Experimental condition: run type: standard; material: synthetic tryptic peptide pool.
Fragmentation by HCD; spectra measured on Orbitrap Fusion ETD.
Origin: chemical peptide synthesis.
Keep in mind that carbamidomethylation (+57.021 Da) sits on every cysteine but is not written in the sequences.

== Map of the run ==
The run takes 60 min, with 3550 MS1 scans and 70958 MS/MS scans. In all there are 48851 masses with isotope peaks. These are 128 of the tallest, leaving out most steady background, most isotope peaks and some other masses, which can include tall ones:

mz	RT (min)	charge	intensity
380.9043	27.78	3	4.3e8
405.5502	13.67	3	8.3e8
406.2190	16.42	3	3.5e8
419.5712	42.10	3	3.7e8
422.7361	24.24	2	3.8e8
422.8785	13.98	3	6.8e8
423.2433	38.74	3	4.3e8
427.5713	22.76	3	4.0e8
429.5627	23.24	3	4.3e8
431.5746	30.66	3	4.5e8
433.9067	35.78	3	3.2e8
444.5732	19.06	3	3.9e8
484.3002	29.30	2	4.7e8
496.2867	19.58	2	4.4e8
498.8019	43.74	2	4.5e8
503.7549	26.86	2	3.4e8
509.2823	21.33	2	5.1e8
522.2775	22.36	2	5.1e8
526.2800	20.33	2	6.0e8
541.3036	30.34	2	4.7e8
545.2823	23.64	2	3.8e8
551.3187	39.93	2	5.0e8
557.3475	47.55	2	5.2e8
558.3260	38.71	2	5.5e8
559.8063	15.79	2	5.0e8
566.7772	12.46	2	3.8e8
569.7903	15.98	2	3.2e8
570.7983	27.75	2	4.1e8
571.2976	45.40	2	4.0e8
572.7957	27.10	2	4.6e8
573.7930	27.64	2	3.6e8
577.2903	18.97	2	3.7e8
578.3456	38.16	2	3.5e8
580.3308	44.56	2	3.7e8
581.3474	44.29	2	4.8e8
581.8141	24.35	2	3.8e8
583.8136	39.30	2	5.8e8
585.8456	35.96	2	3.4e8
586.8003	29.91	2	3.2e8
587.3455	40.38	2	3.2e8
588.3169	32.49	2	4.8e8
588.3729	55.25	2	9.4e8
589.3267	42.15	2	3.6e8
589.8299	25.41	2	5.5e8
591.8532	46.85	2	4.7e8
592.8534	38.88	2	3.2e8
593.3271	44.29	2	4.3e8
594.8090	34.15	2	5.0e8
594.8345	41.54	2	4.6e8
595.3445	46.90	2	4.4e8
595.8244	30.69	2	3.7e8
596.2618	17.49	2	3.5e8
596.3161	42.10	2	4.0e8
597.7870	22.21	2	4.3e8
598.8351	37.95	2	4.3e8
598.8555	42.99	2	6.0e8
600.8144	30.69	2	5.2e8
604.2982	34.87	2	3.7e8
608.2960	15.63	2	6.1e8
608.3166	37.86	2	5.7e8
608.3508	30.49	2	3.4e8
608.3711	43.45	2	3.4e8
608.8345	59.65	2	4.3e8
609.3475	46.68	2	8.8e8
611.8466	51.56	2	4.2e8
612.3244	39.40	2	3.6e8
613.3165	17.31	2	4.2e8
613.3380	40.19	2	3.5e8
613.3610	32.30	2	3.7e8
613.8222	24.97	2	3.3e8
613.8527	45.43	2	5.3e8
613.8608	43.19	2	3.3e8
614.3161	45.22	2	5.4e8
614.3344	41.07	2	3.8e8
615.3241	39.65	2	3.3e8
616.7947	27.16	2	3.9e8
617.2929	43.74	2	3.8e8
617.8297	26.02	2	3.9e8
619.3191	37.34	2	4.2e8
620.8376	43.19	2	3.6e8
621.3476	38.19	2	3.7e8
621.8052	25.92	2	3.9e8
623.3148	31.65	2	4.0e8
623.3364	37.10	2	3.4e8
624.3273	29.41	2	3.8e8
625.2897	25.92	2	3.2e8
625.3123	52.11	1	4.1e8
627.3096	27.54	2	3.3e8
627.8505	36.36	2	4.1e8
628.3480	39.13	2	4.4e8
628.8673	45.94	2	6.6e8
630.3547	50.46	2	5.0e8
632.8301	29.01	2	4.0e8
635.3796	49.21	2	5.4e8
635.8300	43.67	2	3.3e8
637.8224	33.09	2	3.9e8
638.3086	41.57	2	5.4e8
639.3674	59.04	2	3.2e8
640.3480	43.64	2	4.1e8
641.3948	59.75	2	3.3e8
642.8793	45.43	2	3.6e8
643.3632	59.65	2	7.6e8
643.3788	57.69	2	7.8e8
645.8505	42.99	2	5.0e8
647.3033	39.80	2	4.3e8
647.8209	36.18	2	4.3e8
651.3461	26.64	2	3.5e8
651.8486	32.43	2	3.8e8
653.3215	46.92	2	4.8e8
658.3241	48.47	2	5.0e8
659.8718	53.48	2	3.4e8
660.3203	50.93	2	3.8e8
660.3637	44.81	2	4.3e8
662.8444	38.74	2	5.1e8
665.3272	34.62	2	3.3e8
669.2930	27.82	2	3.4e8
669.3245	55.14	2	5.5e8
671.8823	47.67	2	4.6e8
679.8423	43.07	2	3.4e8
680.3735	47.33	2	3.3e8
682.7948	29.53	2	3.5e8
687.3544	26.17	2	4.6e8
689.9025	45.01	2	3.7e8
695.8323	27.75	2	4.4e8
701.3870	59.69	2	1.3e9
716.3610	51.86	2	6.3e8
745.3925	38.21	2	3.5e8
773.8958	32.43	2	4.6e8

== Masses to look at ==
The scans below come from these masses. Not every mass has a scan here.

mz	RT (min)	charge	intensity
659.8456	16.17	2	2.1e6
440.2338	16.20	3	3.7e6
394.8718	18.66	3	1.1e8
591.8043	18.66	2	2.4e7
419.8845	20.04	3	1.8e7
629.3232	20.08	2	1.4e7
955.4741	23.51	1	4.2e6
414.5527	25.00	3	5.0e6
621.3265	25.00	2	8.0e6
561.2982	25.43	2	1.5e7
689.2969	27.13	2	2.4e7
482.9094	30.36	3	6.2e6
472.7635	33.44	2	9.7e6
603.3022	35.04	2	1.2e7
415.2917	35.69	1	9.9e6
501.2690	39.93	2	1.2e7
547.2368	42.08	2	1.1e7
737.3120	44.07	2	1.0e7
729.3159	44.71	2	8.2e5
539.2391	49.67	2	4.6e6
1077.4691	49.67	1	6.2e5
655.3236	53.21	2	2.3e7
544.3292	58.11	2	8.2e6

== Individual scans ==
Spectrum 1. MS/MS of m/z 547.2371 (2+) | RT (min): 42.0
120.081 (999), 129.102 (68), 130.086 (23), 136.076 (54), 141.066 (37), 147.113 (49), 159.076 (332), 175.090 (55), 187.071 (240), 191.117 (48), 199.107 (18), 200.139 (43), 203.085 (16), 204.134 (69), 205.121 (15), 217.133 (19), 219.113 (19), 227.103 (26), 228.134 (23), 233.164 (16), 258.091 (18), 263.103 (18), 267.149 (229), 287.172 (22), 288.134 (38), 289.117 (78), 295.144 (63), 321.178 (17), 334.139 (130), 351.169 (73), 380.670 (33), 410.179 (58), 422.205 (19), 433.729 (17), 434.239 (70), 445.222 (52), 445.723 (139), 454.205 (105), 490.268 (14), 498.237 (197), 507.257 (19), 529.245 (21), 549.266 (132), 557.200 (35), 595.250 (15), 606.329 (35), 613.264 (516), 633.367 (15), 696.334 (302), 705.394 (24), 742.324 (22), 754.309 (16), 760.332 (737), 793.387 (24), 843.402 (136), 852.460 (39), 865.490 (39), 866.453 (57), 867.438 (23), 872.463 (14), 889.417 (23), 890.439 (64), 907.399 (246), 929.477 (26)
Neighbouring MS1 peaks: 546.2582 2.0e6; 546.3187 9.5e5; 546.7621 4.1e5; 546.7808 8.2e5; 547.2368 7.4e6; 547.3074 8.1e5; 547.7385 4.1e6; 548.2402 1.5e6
Matches:
#1 DAFFDFM[+15.9949]GK (confident)
Ions assigned:
120.081 999 immonium F
129.102 68 y1-H2O
130.086 23 y1-NH3
136.076 54 n/a
141.066 37 n/a
147.113 49 y1
159.076 332 a2
175.090 55 n/a
187.071 240 b2
191.117 48 int(AF-CO)
199.107 18 n/a
200.139 43 n/a
203.085 16 n/a
204.134 69 y2
205.121 15 n/a
217.133 19 n/a
219.113 19 int(AF)
227.103 26 n/a
228.134 23 n/a
233.164 16 n/a
258.091 18 n/a
263.103 18 int(FD)
267.149 229 int(FF-CO)
287.172 22 y3-CH4SO
288.134 38 n/a
289.117 78 n/a
295.144 63 int(FF)
321.178 17 n/a
334.139 130 b3
351.169 73 y3
380.670 33 y6^2
410.179 58 n/a
422.205 19 y7-CH4SO^2
433.729 17 n/a
434.239 70 y4-CH4SO
445.222 52 n/a
445.723 139 n/a
454.205 105 y7^2
490.268 14 n/a
498.237 197 y4
507.257 19 n/a
529.245 21 n/a
549.266 132 y5-CH4SO
557.200 35 int(FDFM[+15.9949])
595.250 15 y5-H2O
606.329 35 n/a
613.264 516 y5
633.367 15 n/a
696.334 302 y6-CH4SO
705.394 24 n/a
742.324 22 y6-H2O
754.309 16 n/a
760.332 737 y6
793.387 24 n/a
843.402 136 y7-CH4SO
852.460 39 n/a
865.490 39 n/a
866.453 57 n/a
867.438 23 n/a
872.463 14 n/a
889.417 23 n/a
890.439 64 n/a
907.399 246 y7
929.477 26 n/a

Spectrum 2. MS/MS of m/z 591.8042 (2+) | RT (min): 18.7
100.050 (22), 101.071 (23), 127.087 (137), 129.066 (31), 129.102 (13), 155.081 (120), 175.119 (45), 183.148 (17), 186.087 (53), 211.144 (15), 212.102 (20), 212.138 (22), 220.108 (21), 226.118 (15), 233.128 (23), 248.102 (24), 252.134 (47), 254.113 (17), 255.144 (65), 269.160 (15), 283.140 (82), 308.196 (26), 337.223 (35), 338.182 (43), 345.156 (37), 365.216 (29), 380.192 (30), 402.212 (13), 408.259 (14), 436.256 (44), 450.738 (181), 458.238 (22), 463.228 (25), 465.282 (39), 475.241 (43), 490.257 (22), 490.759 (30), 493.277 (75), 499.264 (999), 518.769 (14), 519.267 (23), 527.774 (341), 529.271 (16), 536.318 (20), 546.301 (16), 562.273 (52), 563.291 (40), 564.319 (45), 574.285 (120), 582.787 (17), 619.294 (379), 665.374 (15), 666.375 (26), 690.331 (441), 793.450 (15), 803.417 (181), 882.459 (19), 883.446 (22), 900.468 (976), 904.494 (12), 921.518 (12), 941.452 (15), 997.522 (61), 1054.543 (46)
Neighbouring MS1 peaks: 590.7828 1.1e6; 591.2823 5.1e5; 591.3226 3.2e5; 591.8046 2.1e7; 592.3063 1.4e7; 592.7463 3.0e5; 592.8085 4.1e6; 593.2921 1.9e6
Matches:
#1 GAGPPLAGSHYR (confident)
Ions assigned:
100.050 22 n/a
101.071 23 a2
127.087 137 int(GP-CO)
129.066 31 b2
129.102 13 n/a
155.081 120 int(GP)
175.119 45 y1
183.148 17 int(PL-CO)
186.087 53 b3
211.144 15 int(PL)
212.102 20 n/a
212.138 22 n/a
220.108 21 n/a
226.118 15 int(AGP)
233.128 23 n/a
248.102 24 n/a
252.134 47 int(GPP)
254.113 17 n/a
255.144 65 a4
269.160 15 n/a
283.140 82 b4
308.196 26 int(PPL)
337.223 35 n/a
338.182 43 y2
345.156 37 n/a
365.216 29 int(GPPL)
380.192 30 b5
402.212 13 y7^2
408.259 14 n/a
436.256 44 int(PPLAG)
450.738 181 y8^2
458.238 22 n/a
463.228 25 n/a
465.282 39 a6
475.241 43 y3
490.257 22 y9-H2O^2
490.759 30 n/a
493.277 75 b6
499.264 999 y9^2
518.769 14 y10-H2O^2
519.267 23 y10-NH3^2
527.774 341 y10^2
529.271 16 n/a
536.318 20 a7
546.301 16 b7-H2O
562.273 52 y4
563.291 40 y11^2
564.319 45 b7
574.285 120 n/a
582.787 17 n/a
619.294 379 y5
665.374 15 n/a
666.375 26 n/a
690.331 441 y6
793.450 15 n/a
803.417 181 y7
882.459 19 y8-H2O
883.446 22 y8-NH3
900.468 976 y8
904.494 12 n/a
921.518 12 n/a
941.452 15 n/a
997.522 61 y9
1054.543 46 y10

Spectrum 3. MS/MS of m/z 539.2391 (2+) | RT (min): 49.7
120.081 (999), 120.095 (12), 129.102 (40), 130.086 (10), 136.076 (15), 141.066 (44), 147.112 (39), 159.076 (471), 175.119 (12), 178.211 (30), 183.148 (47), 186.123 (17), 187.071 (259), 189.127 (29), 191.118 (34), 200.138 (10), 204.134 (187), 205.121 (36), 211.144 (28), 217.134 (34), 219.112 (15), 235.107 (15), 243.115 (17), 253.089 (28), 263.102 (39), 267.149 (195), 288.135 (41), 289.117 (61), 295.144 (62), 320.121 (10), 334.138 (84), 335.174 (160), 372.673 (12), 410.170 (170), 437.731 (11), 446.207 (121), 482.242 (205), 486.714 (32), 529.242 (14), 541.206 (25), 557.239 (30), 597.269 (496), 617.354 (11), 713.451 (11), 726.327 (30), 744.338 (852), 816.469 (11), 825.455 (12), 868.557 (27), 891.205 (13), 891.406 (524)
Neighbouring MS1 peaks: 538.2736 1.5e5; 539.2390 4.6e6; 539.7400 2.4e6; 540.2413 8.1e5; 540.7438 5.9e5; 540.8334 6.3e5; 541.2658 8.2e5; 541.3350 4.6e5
Against scan 1, the neutral mass is about 16.00 Da lighter. Shared peaks include that scan's b2, b3, y1 and y2. Moved by the same mass, divided by the ion's charge: scan 1's y3 to 335.174, y4 to 482.242, y5 to 597.269, y6 to 744.338, y6^2 to 372.673.
Matches:
#1 DAFFDFMGK (confident)
Ions assigned:
120.081 999 immonium F
120.095 12 n/a
129.102 40 y1-H2O
130.086 10 y1-NH3
136.076 15 n/a
141.066 44 n/a
147.112 39 y1
159.076 471 a2
175.119 12 n/a
178.211 30 n/a
183.148 47 n/a
186.123 17 y2-H2O
187.071 259 b2
189.127 29 n/a
191.118 34 int(AF-CO)
200.138 10 n/a
204.134 187 y2
205.121 36 n/a
211.144 28 n/a
217.134 34 n/a
219.112 15 int(AF)
235.107 15 int(FD-CO)
243.115 17 n/a
253.089 28 n/a
263.102 39 int(FD)
267.149 195 int(FF-CO)
288.135 41 n/a
289.117 61 n/a
295.144 62 int(FF)
320.121 10 n/a
334.138 84 b3
335.174 160 y3
372.673 12 y6^2
410.170 170 int(FFD)
437.731 11 n/a
446.207 121 y7^2
482.242 205 y4
486.714 32 n/a
529.242 14 n/a
541.206 25 int(FDFM)
557.239 30 int(FFDF)
597.269 496 y5
617.354 11 n/a
713.451 11 n/a
726.327 30 y6-H2O
744.338 852 y6
816.469 11 n/a
825.455 12 n/a
868.557 27 n/a
891.205 13 n/a
891.406 524 y7

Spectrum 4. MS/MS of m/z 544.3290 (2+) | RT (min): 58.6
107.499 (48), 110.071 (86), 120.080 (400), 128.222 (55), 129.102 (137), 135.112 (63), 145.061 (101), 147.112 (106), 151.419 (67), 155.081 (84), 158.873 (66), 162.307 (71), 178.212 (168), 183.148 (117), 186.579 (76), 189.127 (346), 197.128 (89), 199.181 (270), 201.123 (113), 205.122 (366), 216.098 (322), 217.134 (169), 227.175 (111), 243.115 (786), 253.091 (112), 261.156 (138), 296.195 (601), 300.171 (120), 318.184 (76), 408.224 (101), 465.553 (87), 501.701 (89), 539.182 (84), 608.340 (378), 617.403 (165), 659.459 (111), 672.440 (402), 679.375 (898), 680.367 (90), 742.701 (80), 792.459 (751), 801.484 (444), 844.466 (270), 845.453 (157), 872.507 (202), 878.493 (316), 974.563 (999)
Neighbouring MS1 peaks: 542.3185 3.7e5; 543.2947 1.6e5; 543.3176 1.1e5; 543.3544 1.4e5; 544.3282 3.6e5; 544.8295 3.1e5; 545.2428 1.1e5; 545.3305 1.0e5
Matches: no reliable match

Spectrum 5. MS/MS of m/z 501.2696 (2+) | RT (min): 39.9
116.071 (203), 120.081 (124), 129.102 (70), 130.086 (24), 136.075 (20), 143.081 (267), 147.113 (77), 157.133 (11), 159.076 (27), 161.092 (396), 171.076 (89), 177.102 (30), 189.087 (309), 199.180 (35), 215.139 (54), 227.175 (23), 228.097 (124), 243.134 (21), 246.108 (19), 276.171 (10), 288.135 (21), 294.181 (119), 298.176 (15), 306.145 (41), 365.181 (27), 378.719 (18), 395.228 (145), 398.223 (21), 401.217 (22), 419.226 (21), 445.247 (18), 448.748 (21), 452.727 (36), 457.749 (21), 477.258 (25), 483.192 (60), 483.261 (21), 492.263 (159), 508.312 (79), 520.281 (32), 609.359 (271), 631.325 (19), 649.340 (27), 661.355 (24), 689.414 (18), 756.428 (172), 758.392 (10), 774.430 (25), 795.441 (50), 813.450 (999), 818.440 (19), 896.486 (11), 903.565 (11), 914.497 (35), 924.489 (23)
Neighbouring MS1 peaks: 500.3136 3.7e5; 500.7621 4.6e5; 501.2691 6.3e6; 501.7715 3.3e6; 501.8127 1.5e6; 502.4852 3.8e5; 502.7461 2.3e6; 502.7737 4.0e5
Matches:
#1 STGFTLTFK (confident)
Ions assigned:
116.071 203 n/a
120.081 124 immonium F
129.102 70 y1-H2O
130.086 24 y1-NH3
136.075 20 n/a
143.081 267 n/a
147.113 77 y1
157.133 11 n/a
159.076 27 int(TG)
161.092 396 a2
171.076 89 b2-H2O
177.102 30 n/a
189.087 309 b2
199.180 35 n/a
215.139 54 int(TL)
227.175 23 n/a
228.097 124 b3-H2O
243.134 21 n/a
246.108 19 b3
276.171 10 y2-H2O
288.135 21 int(TGF-H2O)
294.181 119 y2
298.176 15 n/a
306.145 41 int(TGF)
365.181 27 n/a
378.719 18 y6^2
395.228 145 y3
398.223 21 y7-H2O^2
401.217 22 n/a
419.226 21 int(GFTL)
445.247 18 n/a
448.748 21 y8-H2O^2
452.727 36 n/a
457.749 21 y8^2
477.258 25 n/a
483.192 60 n/a
483.261 21 n/a
492.263 159 p-H2O^2
508.312 79 y4
520.281 32 n/a
609.359 271 y5
631.325 19 n/a
649.340 27 n/a
661.355 24 n/a
689.414 18 n/a
756.428 172 y6
758.392 10 n/a
774.430 25 n/a
795.441 50 y7-H2O
813.450 999 y7
818.440 19 n/a
896.486 11 y8-H2O
903.565 11 n/a
914.497 35 y8
924.489 23 n/a

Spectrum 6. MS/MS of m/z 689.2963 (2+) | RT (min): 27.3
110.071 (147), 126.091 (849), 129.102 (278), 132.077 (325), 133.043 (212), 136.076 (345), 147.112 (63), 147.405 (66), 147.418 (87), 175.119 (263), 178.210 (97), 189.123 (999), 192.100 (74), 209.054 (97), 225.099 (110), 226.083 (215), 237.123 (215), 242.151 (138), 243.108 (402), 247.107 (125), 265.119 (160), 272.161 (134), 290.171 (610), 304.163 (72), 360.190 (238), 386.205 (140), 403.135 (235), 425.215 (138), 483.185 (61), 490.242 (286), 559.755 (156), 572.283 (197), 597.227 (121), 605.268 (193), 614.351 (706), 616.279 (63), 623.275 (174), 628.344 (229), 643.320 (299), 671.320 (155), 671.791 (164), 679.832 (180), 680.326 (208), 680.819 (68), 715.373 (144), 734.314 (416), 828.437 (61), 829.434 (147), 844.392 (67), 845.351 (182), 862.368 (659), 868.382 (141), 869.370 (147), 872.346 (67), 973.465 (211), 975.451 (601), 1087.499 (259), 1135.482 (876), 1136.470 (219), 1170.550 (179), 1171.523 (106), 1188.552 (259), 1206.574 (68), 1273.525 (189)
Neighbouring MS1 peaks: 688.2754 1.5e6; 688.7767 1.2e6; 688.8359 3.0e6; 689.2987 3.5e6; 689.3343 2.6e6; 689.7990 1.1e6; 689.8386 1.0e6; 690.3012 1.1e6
Matches:
#1 NQCLQEDWER (confident)
Ions assigned:
110.071 147 n/a
126.091 849 n/a
129.102 278 n/a
132.077 325 n/a
133.043 212 immonium C(cam)
136.076 345 n/a
147.112 63 n/a
147.405 66 n/a
147.418 87 n/a
175.119 263 y1
178.210 97 n/a
189.123 999 n/a
192.100 74 n/a
209.054 97 n/a
225.099 110 b2-H2O
226.083 215 b2-NH3
237.123 215 n/a
242.151 138 n/a
243.108 402 b2
247.107 125 n/a
265.119 160 n/a
272.161 134 n/a
290.171 610 n/a
304.163 72 y2
360.190 238 n/a
386.205 140 n/a
403.135 235 b3
425.215 138 n/a
483.185 61 n/a
490.242 286 y3
559.755 156 n/a
572.283 197 n/a
597.227 121 n/a
605.268 193 y4
614.351 706 n/a
616.279 63 n/a
623.275 174 y9-H2O^2
628.344 229 n/a
643.320 299 n/a
671.320 155 n/a
671.791 164 n/a
679.832 180 n/a
680.326 208 n/a
680.819 68 n/a
715.373 144 n/a
734.314 416 y5
828.437 61 n/a
829.434 147 n/a
844.392 67 n/a
845.351 182 n/a
862.368 659 y6
868.382 141 n/a
869.370 147 n/a
872.346 67 n/a
973.465 211 n/a
975.451 601 y7
1087.499 259 n/a
1135.482 876 y8
1136.470 219 y8 13C
1170.550 179 n/a
1171.523 106 n/a
1188.552 259 n/a
1206.574 68 n/a
1273.525 189 n/a

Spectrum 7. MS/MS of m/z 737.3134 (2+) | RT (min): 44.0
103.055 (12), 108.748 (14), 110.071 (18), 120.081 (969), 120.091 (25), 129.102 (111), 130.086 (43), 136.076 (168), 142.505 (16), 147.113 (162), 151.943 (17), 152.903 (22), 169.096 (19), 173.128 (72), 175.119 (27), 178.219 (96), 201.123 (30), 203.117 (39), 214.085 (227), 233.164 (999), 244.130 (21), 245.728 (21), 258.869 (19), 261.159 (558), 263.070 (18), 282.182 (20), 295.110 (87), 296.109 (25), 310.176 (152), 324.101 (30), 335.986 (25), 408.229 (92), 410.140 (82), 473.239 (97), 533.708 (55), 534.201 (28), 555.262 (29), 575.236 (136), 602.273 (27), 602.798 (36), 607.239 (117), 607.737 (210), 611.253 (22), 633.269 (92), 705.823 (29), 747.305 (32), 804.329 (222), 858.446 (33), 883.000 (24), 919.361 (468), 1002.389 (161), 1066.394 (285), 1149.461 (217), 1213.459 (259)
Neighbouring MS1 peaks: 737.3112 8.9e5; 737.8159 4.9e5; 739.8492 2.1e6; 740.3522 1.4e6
Matches:
#1 FLFM[+15.9949]DGNCYYK (confident)
Ions assigned:
103.055 12 n/a
108.748 14 n/a
110.071 18 n/a
120.081 969 immonium F
120.091 25 n/a
129.102 111 y1-H2O
130.086 43 y1-NH3
136.076 168 immonium Y
142.505 16 n/a
147.113 162 y1
151.943 17 n/a
152.903 22 n/a
169.096 19 n/a
173.128 72 n/a
175.119 27 n/a
178.219 96 n/a
201.123 30 n/a
203.117 39 n/a
214.085 227 n/a
233.164 999 a2
244.130 21 n/a
245.728 21 n/a
258.869 19 n/a
261.159 558 b2
263.070 18 int(M[+15.9949]D)
282.182 20 n/a
295.110 87 int(FM[+15.9949])
296.109 25 int(CY-CO)
310.176 152 y2
324.101 30 int(CY)
335.986 25 n/a
408.229 92 b3
410.140 82 int(FM[+15.9949]D)
473.239 97 y3
533.708 55 y8^2
534.201 28 y8^2 13C
555.262 29 b4
575.236 136 y9-CH4SO^2
602.273 27 n/a
602.798 36 n/a
607.239 117 y9^2
607.737 210 n/a
611.253 22 n/a
633.269 92 y4
705.823 29 n/a
747.305 32 y5
804.329 222 y6
858.446 33 n/a
883.000 24 n/a
919.361 468 y7
1002.389 161 y8-CH4SO
1066.394 285 y8
1149.461 217 y9-CH4SO
1213.459 259 y9

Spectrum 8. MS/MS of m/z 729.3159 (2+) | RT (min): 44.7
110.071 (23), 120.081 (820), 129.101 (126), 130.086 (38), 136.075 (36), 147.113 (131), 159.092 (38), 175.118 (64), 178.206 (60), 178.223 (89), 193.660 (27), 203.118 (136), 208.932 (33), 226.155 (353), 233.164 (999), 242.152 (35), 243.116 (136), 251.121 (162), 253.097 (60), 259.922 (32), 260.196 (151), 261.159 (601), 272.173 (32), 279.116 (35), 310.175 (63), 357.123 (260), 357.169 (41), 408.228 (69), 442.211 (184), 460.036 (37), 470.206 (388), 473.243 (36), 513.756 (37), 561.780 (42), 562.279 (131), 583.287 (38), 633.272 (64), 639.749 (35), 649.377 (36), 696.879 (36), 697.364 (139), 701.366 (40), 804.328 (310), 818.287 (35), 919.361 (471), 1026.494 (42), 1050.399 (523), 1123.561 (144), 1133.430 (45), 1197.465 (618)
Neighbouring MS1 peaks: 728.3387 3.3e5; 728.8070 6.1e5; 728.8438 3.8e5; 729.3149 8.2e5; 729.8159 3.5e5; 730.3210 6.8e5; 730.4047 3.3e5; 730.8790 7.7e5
Compared with scan 7, this peptide measures about 15.99 Da lighter. Shared peaks include scan 7's b2, b3, y1, y2, y3, y4, y6 and y7. Shifted by that mass: that scan's y8 to 1050.399, y9 to 1197.465.
Matches:
#1 FLFMDGNCYYK (confident)
Ions assigned:
110.071 23 n/a
120.081 820 immonium F
129.101 126 y1-H2O
130.086 38 y1-NH3
136.075 36 immonium Y
147.113 131 y1
159.092 38 n/a
175.118 64 n/a
178.206 60 n/a
178.223 89 n/a
193.660 27 n/a
203.118 136 n/a
208.932 33 n/a
226.155 353 n/a
233.164 999 a2
242.152 35 n/a
243.116 136 n/a
251.121 162 int(FM-CO)
253.097 60 n/a
259.922 32 n/a
260.196 151 n/a
261.159 601 b2
272.173 32 n/a
279.116 35 int(FM)
310.175 63 y2
357.123 260 n/a
357.169 41 n/a
408.228 69 b3
442.211 184 n/a
460.036 37 n/a
470.206 388 n/a
473.243 36 y3
513.756 37 n/a
561.780 42 n/a
562.279 131 n/a
583.287 38 n/a
633.272 64 y4
639.749 35 n/a
649.377 36 n/a
696.879 36 n/a
697.364 139 n/a
701.366 40 n/a
804.328 310 y6
818.287 35 n/a
919.361 471 y7
1026.494 42 n/a
1050.399 523 y8
1123.561 144 n/a
1133.430 45 n/a
1197.465 618 y9

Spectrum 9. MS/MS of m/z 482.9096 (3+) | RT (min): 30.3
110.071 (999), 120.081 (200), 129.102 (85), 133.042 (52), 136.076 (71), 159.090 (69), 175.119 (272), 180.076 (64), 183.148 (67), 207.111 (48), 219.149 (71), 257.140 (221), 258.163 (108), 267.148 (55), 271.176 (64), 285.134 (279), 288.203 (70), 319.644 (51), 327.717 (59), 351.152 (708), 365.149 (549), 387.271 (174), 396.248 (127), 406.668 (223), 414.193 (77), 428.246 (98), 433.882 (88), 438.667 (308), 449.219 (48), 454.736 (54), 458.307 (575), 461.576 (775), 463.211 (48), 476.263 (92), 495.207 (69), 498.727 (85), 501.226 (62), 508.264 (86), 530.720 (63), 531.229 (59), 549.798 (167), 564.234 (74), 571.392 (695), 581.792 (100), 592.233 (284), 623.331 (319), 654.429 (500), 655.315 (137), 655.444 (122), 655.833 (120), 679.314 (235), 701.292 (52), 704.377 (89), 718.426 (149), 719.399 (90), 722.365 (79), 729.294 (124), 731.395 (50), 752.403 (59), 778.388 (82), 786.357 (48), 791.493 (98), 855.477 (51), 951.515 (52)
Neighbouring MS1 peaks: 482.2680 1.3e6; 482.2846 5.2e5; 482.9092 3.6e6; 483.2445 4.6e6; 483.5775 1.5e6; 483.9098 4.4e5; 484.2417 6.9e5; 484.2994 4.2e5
Matches:
#1 HFFCHM[+15.9949]LAVIR (confident)
Ions assigned:
110.071 999 immonium H
120.081 200 immonium F
129.102 85 n/a
133.042 52 immonium C(cam)
136.076 71 n/a
159.090 69 n/a
175.119 272 y1
180.076 64 n/a
183.148 67 n/a
207.111 48 n/a
219.149 71 n/a
257.140 221 a2
258.163 108 n/a
267.148 55 n/a
271.176 64 y2-NH3
285.134 279 b2
288.203 70 y2
319.644 51 n/a
327.717 59 n/a
351.152 708 n/a
365.149 549 b5^2
387.271 174 y3
396.248 127 y7-CH4SO^2
406.668 223 n/a
414.193 77 b3-H2O
428.246 98 y7^2
433.882 88 n/a
438.667 308 b6^2
449.219 48 n/a
454.736 54 n/a
458.307 575 y4
461.576 775 p-CH4SO^3
463.211 48 n/a
476.263 92 y8-CH4SO^2
495.207 69 b7^2
498.727 85 n/a
501.226 62 n/a
508.264 86 y8^2
530.720 63 n/a
531.229 59 n/a
549.798 167 y9-CH4SO^2
564.234 74 a4
571.392 695 y5
581.792 100 y9^2
592.233 284 b4
623.331 319 n/a
654.429 500 y6-CH4SO
655.315 137 n/a
655.444 122 n/a
655.833 120 n/a
679.314 235 n/a
701.292 52 a5
704.377 89 n/a
718.426 149 y6
719.399 90 n/a
722.365 79 n/a
729.294 124 b5
731.395 50 n/a
752.403 59 n/a
778.388 82 n/a
786.357 48 n/a
791.493 98 y7-CH4SO
855.477 51 n/a
951.515 52 y8-CH4SO

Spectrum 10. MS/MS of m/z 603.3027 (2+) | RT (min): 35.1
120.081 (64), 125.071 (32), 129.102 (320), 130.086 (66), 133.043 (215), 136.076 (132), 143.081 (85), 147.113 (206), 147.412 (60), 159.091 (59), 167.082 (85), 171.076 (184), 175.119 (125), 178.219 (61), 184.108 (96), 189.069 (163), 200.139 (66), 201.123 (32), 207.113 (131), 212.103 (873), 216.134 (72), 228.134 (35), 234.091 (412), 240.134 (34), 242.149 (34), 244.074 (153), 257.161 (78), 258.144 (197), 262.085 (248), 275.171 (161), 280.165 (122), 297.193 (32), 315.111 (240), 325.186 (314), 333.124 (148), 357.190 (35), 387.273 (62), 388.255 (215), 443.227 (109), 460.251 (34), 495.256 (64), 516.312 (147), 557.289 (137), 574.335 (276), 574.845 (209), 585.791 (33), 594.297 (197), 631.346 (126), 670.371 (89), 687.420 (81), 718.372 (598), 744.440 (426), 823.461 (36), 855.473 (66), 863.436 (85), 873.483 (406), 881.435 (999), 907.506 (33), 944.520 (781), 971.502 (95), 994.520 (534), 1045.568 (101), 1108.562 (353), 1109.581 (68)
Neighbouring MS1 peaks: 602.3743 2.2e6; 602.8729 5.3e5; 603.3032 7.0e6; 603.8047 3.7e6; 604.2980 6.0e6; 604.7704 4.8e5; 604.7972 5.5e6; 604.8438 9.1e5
Matches:
#1 CTAEGLWLQK (confident)
Ions assigned:
120.081 64 n/a
125.071 32 n/a
129.102 320 y1-H2O
130.086 66 y1-NH3
133.043 215 a1
136.076 132 n/a
143.081 85 n/a
147.113 206 y1
147.412 60 n/a
159.091 59 immonium W
167.082 85 n/a
171.076 184 n/a
175.119 125 n/a
178.219 61 n/a
184.108 96 n/a
189.069 163 n/a
200.139 66 n/a
201.123 32 n/a
207.113 131 n/a
212.103 873 n/a
216.134 72 n/a
228.134 35 n/a
234.091 412 a2
240.134 34 n/a
242.149 34 int(LQ)
244.074 153 b2-H2O
257.161 78 y2-H2O
258.144 197 y2-NH3
262.085 248 b2
275.171 161 y2
280.165 122 n/a
297.193 32 n/a
315.111 240 b3-H2O
325.186 314 n/a
333.124 148 b3
357.190 35 int(GLW)
387.273 62 n/a
388.255 215 y3
443.227 109 n/a
460.251 34 n/a
495.256 64 n/a
516.312 147 n/a
557.289 137 n/a
574.335 276 y4
574.845 209 n/a
585.791 33 n/a
594.297 197 p-H2O^2
631.346 126 n/a
670.371 89 n/a
687.420 81 y5
718.372 598 n/a
744.440 426 y6
823.461 36 n/a
855.473 66 y7-H2O
863.436 85 n/a
873.483 406 y7
881.435 999 n/a
907.506 33 n/a
944.520 781 y8
971.502 95 n/a
994.520 534 n/a
1045.568 101 y9
1108.562 353 n/a
1109.581 68 n/a

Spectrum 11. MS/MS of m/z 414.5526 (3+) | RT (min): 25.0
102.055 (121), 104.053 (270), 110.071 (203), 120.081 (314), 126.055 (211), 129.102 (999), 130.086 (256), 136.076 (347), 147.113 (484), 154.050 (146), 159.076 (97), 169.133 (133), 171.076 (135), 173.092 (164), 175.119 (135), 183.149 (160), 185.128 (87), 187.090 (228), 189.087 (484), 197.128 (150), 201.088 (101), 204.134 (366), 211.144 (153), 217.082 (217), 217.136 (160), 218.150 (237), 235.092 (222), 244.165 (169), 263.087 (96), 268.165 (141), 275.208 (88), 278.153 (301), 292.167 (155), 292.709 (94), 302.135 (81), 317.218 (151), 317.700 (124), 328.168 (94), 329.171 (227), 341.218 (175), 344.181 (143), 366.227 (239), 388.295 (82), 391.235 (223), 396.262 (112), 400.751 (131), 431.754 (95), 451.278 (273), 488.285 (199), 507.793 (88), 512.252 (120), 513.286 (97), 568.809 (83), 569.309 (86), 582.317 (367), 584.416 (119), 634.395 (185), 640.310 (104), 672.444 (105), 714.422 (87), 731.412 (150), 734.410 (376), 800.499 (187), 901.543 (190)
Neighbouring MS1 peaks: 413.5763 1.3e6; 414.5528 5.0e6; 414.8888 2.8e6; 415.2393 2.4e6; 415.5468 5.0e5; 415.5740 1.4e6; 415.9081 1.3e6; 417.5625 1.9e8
Matches:
#1 SEYKTEIIMK (confident)
Ions assigned:
102.055 121 immonium E
104.053 270 immonium M
110.071 203 n/a
120.081 314 n/a
126.055 211 n/a
129.102 999 y1-H2O
130.086 256 y1-NH3
136.076 347 immonium Y
147.113 484 y1
154.050 146 n/a
159.076 97 n/a
169.133 133 n/a
171.076 135 n/a
173.092 164 n/a
175.119 135 n/a
183.149 160 n/a
185.128 87 n/a
187.090 228 n/a
189.087 484 a2
197.128 150 n/a
201.088 101 n/a
204.134 366 n/a
211.144 153 n/a
217.082 217 b2
217.136 160 n/a
218.150 237 n/a
235.092 222 n/a
244.165 169 n/a
263.087 96 n/a
268.165 141 n/a
275.208 88 n/a
278.153 301 y2
292.167 155 n/a
292.709 94 n/a
302.135 81 n/a
317.218 151 n/a
317.700 124 n/a
328.168 94 n/a
329.171 227 n/a
341.218 175 n/a
344.181 143 int(TEI)
366.227 239 n/a
388.295 82 n/a
391.235 223 y3
396.262 112 n/a
400.751 131 n/a
431.754 95 y7^2
451.278 273 n/a
488.285 199 n/a
507.793 88 n/a
512.252 120 n/a
513.286 97 y8^2
568.809 83 y9-H2O^2
569.309 86 y9-H2O^2 13C
582.317 367 n/a
584.416 119 n/a
634.395 185 n/a
640.310 104 n/a
672.444 105 n/a
714.422 87 n/a
731.412 150 n/a
734.410 376 y6
800.499 187 n/a
901.543 190 n/a

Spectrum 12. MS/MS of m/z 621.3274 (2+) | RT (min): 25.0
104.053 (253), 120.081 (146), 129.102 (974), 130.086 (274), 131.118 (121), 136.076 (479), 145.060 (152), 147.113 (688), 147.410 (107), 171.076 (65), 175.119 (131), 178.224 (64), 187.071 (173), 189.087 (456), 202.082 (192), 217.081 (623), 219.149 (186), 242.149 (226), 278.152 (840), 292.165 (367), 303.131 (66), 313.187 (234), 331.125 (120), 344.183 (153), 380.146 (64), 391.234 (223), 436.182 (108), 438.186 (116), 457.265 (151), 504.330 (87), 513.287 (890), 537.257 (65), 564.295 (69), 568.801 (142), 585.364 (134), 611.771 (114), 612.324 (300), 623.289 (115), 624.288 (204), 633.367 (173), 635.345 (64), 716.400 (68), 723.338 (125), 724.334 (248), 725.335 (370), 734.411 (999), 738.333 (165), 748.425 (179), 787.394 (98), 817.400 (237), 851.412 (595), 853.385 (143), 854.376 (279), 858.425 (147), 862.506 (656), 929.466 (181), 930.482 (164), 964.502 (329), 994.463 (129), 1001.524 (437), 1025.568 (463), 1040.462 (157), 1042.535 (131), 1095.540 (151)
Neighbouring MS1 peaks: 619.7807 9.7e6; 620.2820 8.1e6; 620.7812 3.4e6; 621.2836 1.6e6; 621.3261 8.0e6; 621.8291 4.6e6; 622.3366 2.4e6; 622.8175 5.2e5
Same neutral mass as scan 11, in a different charge state and at about the same time. Shared peaks include that scan's b2, y1, y2, y3, y6 and y8^2.
Matches:
#1 SEYKTEIIMK (confident)
Ions assigned:
104.053 253 immonium M
120.081 146 n/a
129.102 974 y1-H2O
130.086 274 y1-NH3
131.118 121 n/a
136.076 479 immonium Y
145.060 152 n/a
147.113 688 y1
147.410 107 n/a
171.076 65 n/a
175.119 131 n/a
178.224 64 n/a
187.071 173 n/a
189.087 456 a2
202.082 192 n/a
217.081 623 b2
219.149 186 n/a
242.149 226 n/a
278.152 840 y2
292.165 367 int(YK)
303.131 66 n/a
313.187 234 n/a
331.125 120 n/a
344.183 153 int(TEI)
380.146 64 b3
391.234 223 y3
436.182 108 n/a
438.186 116 n/a
457.265 151 int(TEII)
504.330 87 n/a
513.287 890 y8^2
537.257 65 n/a
564.295 69 n/a
568.801 142 y9-H2O^2
585.364 134 n/a
611.771 114 n/a
612.324 300 p-H2O^2
623.289 115 n/a
624.288 204 n/a
633.367 173 y5
635.345 64 n/a
716.400 68 y6-H2O
723.338 125 n/a
724.334 248 n/a
725.335 370 n/a
734.411 999 y6
738.333 165 b6
748.425 179 n/a
787.394 98 n/a
817.400 237 n/a
851.412 595 b7
853.385 143 n/a
854.376 279 n/a
858.425 147 n/a
862.506 656 y7
929.466 181 n/a
930.482 164 n/a
964.502 329 b8
994.463 129 n/a
1001.524 437 n/a
1025.568 463 y8
1040.462 157 n/a
1042.535 131 n/a
1095.540 151 b9

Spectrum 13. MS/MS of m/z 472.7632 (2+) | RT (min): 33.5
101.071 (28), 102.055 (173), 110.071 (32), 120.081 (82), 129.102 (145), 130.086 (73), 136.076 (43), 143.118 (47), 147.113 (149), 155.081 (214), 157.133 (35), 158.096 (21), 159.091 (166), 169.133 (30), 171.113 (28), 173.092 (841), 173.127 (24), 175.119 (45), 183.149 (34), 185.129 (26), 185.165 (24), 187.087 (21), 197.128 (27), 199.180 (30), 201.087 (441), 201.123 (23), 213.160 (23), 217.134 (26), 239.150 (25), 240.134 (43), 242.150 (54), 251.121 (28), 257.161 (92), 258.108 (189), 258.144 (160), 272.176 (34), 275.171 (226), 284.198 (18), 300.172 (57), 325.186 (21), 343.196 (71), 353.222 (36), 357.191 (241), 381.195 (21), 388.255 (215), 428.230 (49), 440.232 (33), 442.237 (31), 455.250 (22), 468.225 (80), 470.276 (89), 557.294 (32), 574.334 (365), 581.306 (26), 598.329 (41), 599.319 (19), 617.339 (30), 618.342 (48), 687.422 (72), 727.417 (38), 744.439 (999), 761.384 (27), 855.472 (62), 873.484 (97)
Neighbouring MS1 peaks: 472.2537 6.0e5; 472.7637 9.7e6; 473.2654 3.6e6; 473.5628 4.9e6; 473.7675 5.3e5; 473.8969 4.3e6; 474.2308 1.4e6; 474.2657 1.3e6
Relative to scan 10, the neutral mass is about 261.08 Da lighter. Shared peaks include that scan's y1, y2, y3, y4, y5, y6 and y7.
Matches:
#1 AEGLWLQK (confident)
Ions assigned:
101.071 28 immonium Q
102.055 173 immonium E
110.071 32 n/a
120.081 82 n/a
129.102 145 y1-H2O
130.086 73 y1-NH3
136.076 43 n/a
143.118 47 int(GL-CO)
147.113 149 y1
155.081 214 n/a
157.133 35 n/a
158.096 21 n/a
159.091 166 immonium W
169.133 30 n/a
171.113 28 int(GL)
173.092 841 a2
173.127 24 n/a
175.119 45 n/a
183.149 34 n/a
185.129 26 n/a
185.165 24 n/a
187.087 21 n/a
197.128 27 n/a
199.180 30 n/a
201.087 441 b2
201.123 23 n/a
213.160 23 n/a
217.134 26 n/a
239.150 25 n/a
240.134 43 n/a
242.150 54 int(LQ)
251.121 28 n/a
257.161 92 y2-H2O
258.108 189 b3
258.144 160 y2-NH3
272.176 34 int(LW-CO)
275.171 226 y2
284.198 18 n/a
300.172 57 int(LW)
325.186 21 n/a
343.196 71 n/a
353.222 36 n/a
357.191 241 int(GLW)
381.195 21 n/a
388.255 215 y3
428.230 49 int(WLQ)
440.232 33 n/a
442.237 31 n/a
455.250 22 n/a
468.225 80 n/a
470.276 89 int(GLWL)
557.294 32 n/a
574.334 365 y4
581.306 26 n/a
598.329 41 n/a
599.319 19 n/a
617.339 30 n/a
618.342 48 n/a
687.422 72 y5
727.417 38 y6-NH3
744.439 999 y6
761.384 27 n/a
855.472 62 y7-H2O
873.484 97 y7

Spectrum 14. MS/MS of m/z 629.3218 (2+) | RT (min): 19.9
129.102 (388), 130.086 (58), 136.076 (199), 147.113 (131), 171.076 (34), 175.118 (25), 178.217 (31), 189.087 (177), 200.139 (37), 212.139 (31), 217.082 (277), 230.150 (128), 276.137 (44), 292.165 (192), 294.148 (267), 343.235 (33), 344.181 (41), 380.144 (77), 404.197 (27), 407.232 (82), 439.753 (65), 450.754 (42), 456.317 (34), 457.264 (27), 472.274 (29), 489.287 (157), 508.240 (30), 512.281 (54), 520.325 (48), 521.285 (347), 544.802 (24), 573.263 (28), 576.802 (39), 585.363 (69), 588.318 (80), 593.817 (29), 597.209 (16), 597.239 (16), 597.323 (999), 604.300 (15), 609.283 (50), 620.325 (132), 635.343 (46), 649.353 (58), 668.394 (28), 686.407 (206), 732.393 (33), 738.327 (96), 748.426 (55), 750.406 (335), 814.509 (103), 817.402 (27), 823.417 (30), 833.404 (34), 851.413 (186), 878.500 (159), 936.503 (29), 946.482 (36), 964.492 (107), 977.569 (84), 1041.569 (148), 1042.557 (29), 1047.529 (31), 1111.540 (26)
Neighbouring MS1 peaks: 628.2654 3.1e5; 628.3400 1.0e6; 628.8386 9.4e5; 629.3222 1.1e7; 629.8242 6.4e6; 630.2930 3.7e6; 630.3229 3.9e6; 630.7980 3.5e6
Compared with scan 12, this peptide measures about 15.99 Da heavier. Shared peaks include scan 12's b2, b3, b6, b7, b8 and y1. Moved by the same mass: scan 12's b9 to 1111.540, y2 to 294.148, y3 to 407.232, y5 to 649.353, y6 to 750.406.
Matches:
#1 SEYKTEIIM[+15.9949]K (confident)
Ions assigned:
129.102 388 y1-H2O
130.086 58 y1-NH3
136.076 199 immonium Y
147.113 131 y1
171.076 34 n/a
175.118 25 n/a
178.217 31 n/a
189.087 177 a2
200.139 37 n/a
212.139 31 n/a
217.082 277 b2
230.150 128 y2-CH4SO
276.137 44 y2-H2O
292.165 192 int(YK)
294.148 267 y2
343.235 33 y3-CH4SO
344.181 41 int(TEI)
380.144 77 b3
404.197 27 n/a
407.232 82 y3
439.753 65 y7^2
450.754 42 n/a
456.317 34 y4-CH4SO
457.264 27 int(TEII)
472.274 29 int(KTEI)
489.287 157 y8-CH4SO^2
508.240 30 b4
512.281 54 y8-H2O^2
520.325 48 n/a
521.285 347 y8^2
544.802 24 n/a
573.263 28 n/a
576.802 39 y9-H2O^2
585.363 69 y5-CH4SO
588.318 80 n/a
593.817 29 n/a
597.209 16 n/a
597.239 16 n/a
597.323 999 p-CH4SO^2
604.300 15 n/a
609.283 50 b5
620.325 132 n/a
635.343 46 n/a
649.353 58 y5
668.394 28 n/a
686.407 206 y6-CH4SO
732.393 33 y6-H2O
738.327 96 b6
748.426 55 n/a
750.406 335 y6
814.509 103 y7-CH4SO
817.402 27 n/a
823.417 30 a7
833.404 34 b7-H2O
851.413 186 b7
878.500 159 y7
936.503 29 a8
946.482 36 b8-H2O
964.492 107 b8
977.569 84 y8-CH4SO
1041.569 148 y8
1042.557 29 y8 13C
1047.529 31 b9-CH4SO
1111.540 26 b9

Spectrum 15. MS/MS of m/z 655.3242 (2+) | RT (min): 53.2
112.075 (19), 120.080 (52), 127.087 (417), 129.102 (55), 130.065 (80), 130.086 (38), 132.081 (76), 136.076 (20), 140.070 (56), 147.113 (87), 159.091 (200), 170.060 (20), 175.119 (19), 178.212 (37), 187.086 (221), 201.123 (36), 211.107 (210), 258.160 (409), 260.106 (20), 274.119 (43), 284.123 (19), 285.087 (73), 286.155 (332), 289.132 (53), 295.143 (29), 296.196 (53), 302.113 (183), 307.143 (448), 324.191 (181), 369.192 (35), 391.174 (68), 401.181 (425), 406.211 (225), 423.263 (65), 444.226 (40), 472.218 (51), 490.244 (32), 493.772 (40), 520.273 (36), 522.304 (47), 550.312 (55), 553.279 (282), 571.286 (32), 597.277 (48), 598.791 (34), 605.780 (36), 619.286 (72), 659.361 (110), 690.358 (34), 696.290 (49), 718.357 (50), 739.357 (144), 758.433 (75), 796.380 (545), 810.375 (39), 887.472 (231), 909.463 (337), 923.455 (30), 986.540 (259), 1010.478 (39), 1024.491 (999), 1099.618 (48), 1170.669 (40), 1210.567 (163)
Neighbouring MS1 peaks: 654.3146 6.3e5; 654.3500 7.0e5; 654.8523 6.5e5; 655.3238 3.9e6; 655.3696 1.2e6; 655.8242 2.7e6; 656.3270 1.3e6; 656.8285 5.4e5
Matches:
#1 VWDLGWFVCK (confident)
Ions assigned:
112.075 19 n/a
120.080 52 immonium F
127.087 417 n/a
129.102 55 y1-H2O
130.065 80 n/a
130.086 38 y1-NH3
132.081 76 n/a
136.076 20 n/a
140.070 56 n/a
147.113 87 y1
159.091 200 immonium W
170.060 20 n/a
175.119 19 n/a
178.212 37 n/a
187.086 221 n/a
201.123 36 n/a
211.107 210 n/a
258.160 409 a2
260.106 20 int(VC)
274.119 43 int(WD-CO)
284.123 19 n/a
285.087 73 n/a
286.155 332 b2
289.132 53 y2-H2O
295.143 29 n/a
296.196 53 n/a
302.113 183 int(WD)
307.143 448 y2
324.191 181 n/a
369.192 35 n/a
391.174 68 int(GWF)
401.181 425 b3
406.211 225 y3
423.263 65 n/a
444.226 40 n/a
472.218 51 int(WDLG)
490.244 32 int(GWFV)
493.772 40 n/a
520.273 36 n/a
522.304 47 n/a
550.312 55 n/a
553.279 282 y4
571.286 32 b5
597.277 48 y9-NH3^2
598.791 34 n/a
605.780 36 n/a
619.286 72 n/a
659.361 110 n/a
690.358 34 n/a
696.290 49 n/a
718.357 50 n/a
739.357 144 y5
758.433 75 n/a
796.380 545 y6
810.375 39 n/a
887.472 231 n/a
909.463 337 y7
923.455 30 n/a
986.540 259 n/a
1010.478 39 n/a
1024.491 999 y8
1099.618 48 n/a
1170.669 40 n/a
1210.567 163 y9

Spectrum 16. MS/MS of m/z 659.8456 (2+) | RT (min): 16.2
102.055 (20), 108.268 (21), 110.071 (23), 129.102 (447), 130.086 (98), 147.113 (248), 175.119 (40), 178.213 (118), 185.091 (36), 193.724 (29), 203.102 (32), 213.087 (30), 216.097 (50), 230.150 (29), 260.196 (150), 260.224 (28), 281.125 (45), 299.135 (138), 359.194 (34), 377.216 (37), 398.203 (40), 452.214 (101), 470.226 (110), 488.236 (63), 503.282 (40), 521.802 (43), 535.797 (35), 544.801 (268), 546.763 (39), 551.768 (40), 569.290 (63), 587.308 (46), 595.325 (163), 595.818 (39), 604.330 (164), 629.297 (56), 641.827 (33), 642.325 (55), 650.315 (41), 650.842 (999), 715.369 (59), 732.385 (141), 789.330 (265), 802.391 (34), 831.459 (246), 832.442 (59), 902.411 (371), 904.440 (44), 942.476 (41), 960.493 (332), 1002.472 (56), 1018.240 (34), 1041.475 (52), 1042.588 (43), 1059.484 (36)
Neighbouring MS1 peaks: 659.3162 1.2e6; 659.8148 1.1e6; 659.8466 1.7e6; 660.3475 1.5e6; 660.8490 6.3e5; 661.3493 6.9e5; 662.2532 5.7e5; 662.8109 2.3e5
Matches:
#1 ETKEVQTNELK (confident)
Ions assigned:
102.055 20 a1
108.268 21 n/a
110.071 23 n/a
129.102 447 y1-H2O
130.086 98 y1-NH3
147.113 248 y1
175.119 40 n/a
178.213 118 n/a
185.091 36 n/a
193.724 29 n/a
203.102 32 a2
213.087 30 b2-H2O
216.097 50 int(TN)
230.150 29 int(TK)
260.196 150 y2
260.224 28 n/a
281.125 45 n/a
299.135 138 n/a
359.194 34 b3
377.216 37 n/a
398.203 40 n/a
452.214 101 n/a
470.226 110 b4-H2O
488.236 63 b4
503.282 40 y4
521.802 43 n/a
535.797 35 y9-H2O^2
544.801 268 y9^2
546.763 39 n/a
551.768 40 n/a
569.290 63 b5-H2O
587.308 46 b5
595.325 163 y10^2
595.818 39 y10^2 13C
604.330 164 y5
629.297 56 n/a
641.827 33 n/a
642.325 55 n/a
650.315 41 n/a
650.842 999 p-H2O^2
715.369 59 b6
732.385 141 y6
789.330 265 n/a
802.391 34 n/a
831.459 246 y7
832.442 59 n/a
902.411 371 n/a
904.440 44 n/a
942.476 41 y8-H2O
960.493 332 y8
1002.472 56 n/a
1018.240 34 n/a
1041.475 52 b9-H2O
1042.588 43 n/a
1059.484 36 b9

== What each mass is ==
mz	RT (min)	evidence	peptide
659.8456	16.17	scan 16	ETKEVQTNELK
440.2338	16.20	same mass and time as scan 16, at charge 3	ETKEVQTNELK
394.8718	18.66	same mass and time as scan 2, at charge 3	GAGPPLAGSHYR
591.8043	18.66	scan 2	GAGPPLAGSHYR
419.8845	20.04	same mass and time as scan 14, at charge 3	SEYKTEIIM[+15.9949]K
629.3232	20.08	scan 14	SEYKTEIIM[+15.9949]K
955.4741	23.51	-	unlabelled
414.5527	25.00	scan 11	SEYKTEIIMK
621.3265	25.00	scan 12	SEYKTEIIMK
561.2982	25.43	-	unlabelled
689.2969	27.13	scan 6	NQCLQEDWER
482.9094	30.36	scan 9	HFFCHM[+15.9949]LAVIR
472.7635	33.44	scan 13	AEGLWLQK
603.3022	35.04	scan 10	CTAEGLWLQK
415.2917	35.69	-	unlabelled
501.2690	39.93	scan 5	STGFTLTFK
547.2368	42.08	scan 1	DAFFDFM[+15.9949]GK
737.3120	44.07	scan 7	FLFM[+15.9949]DGNCYYK
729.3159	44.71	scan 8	FLFMDGNCYYK
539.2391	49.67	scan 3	DAFFDFMGK
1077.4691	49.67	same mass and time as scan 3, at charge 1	DAFFDFMGK
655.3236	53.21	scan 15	VWDLGWFVCK
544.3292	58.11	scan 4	unlabelled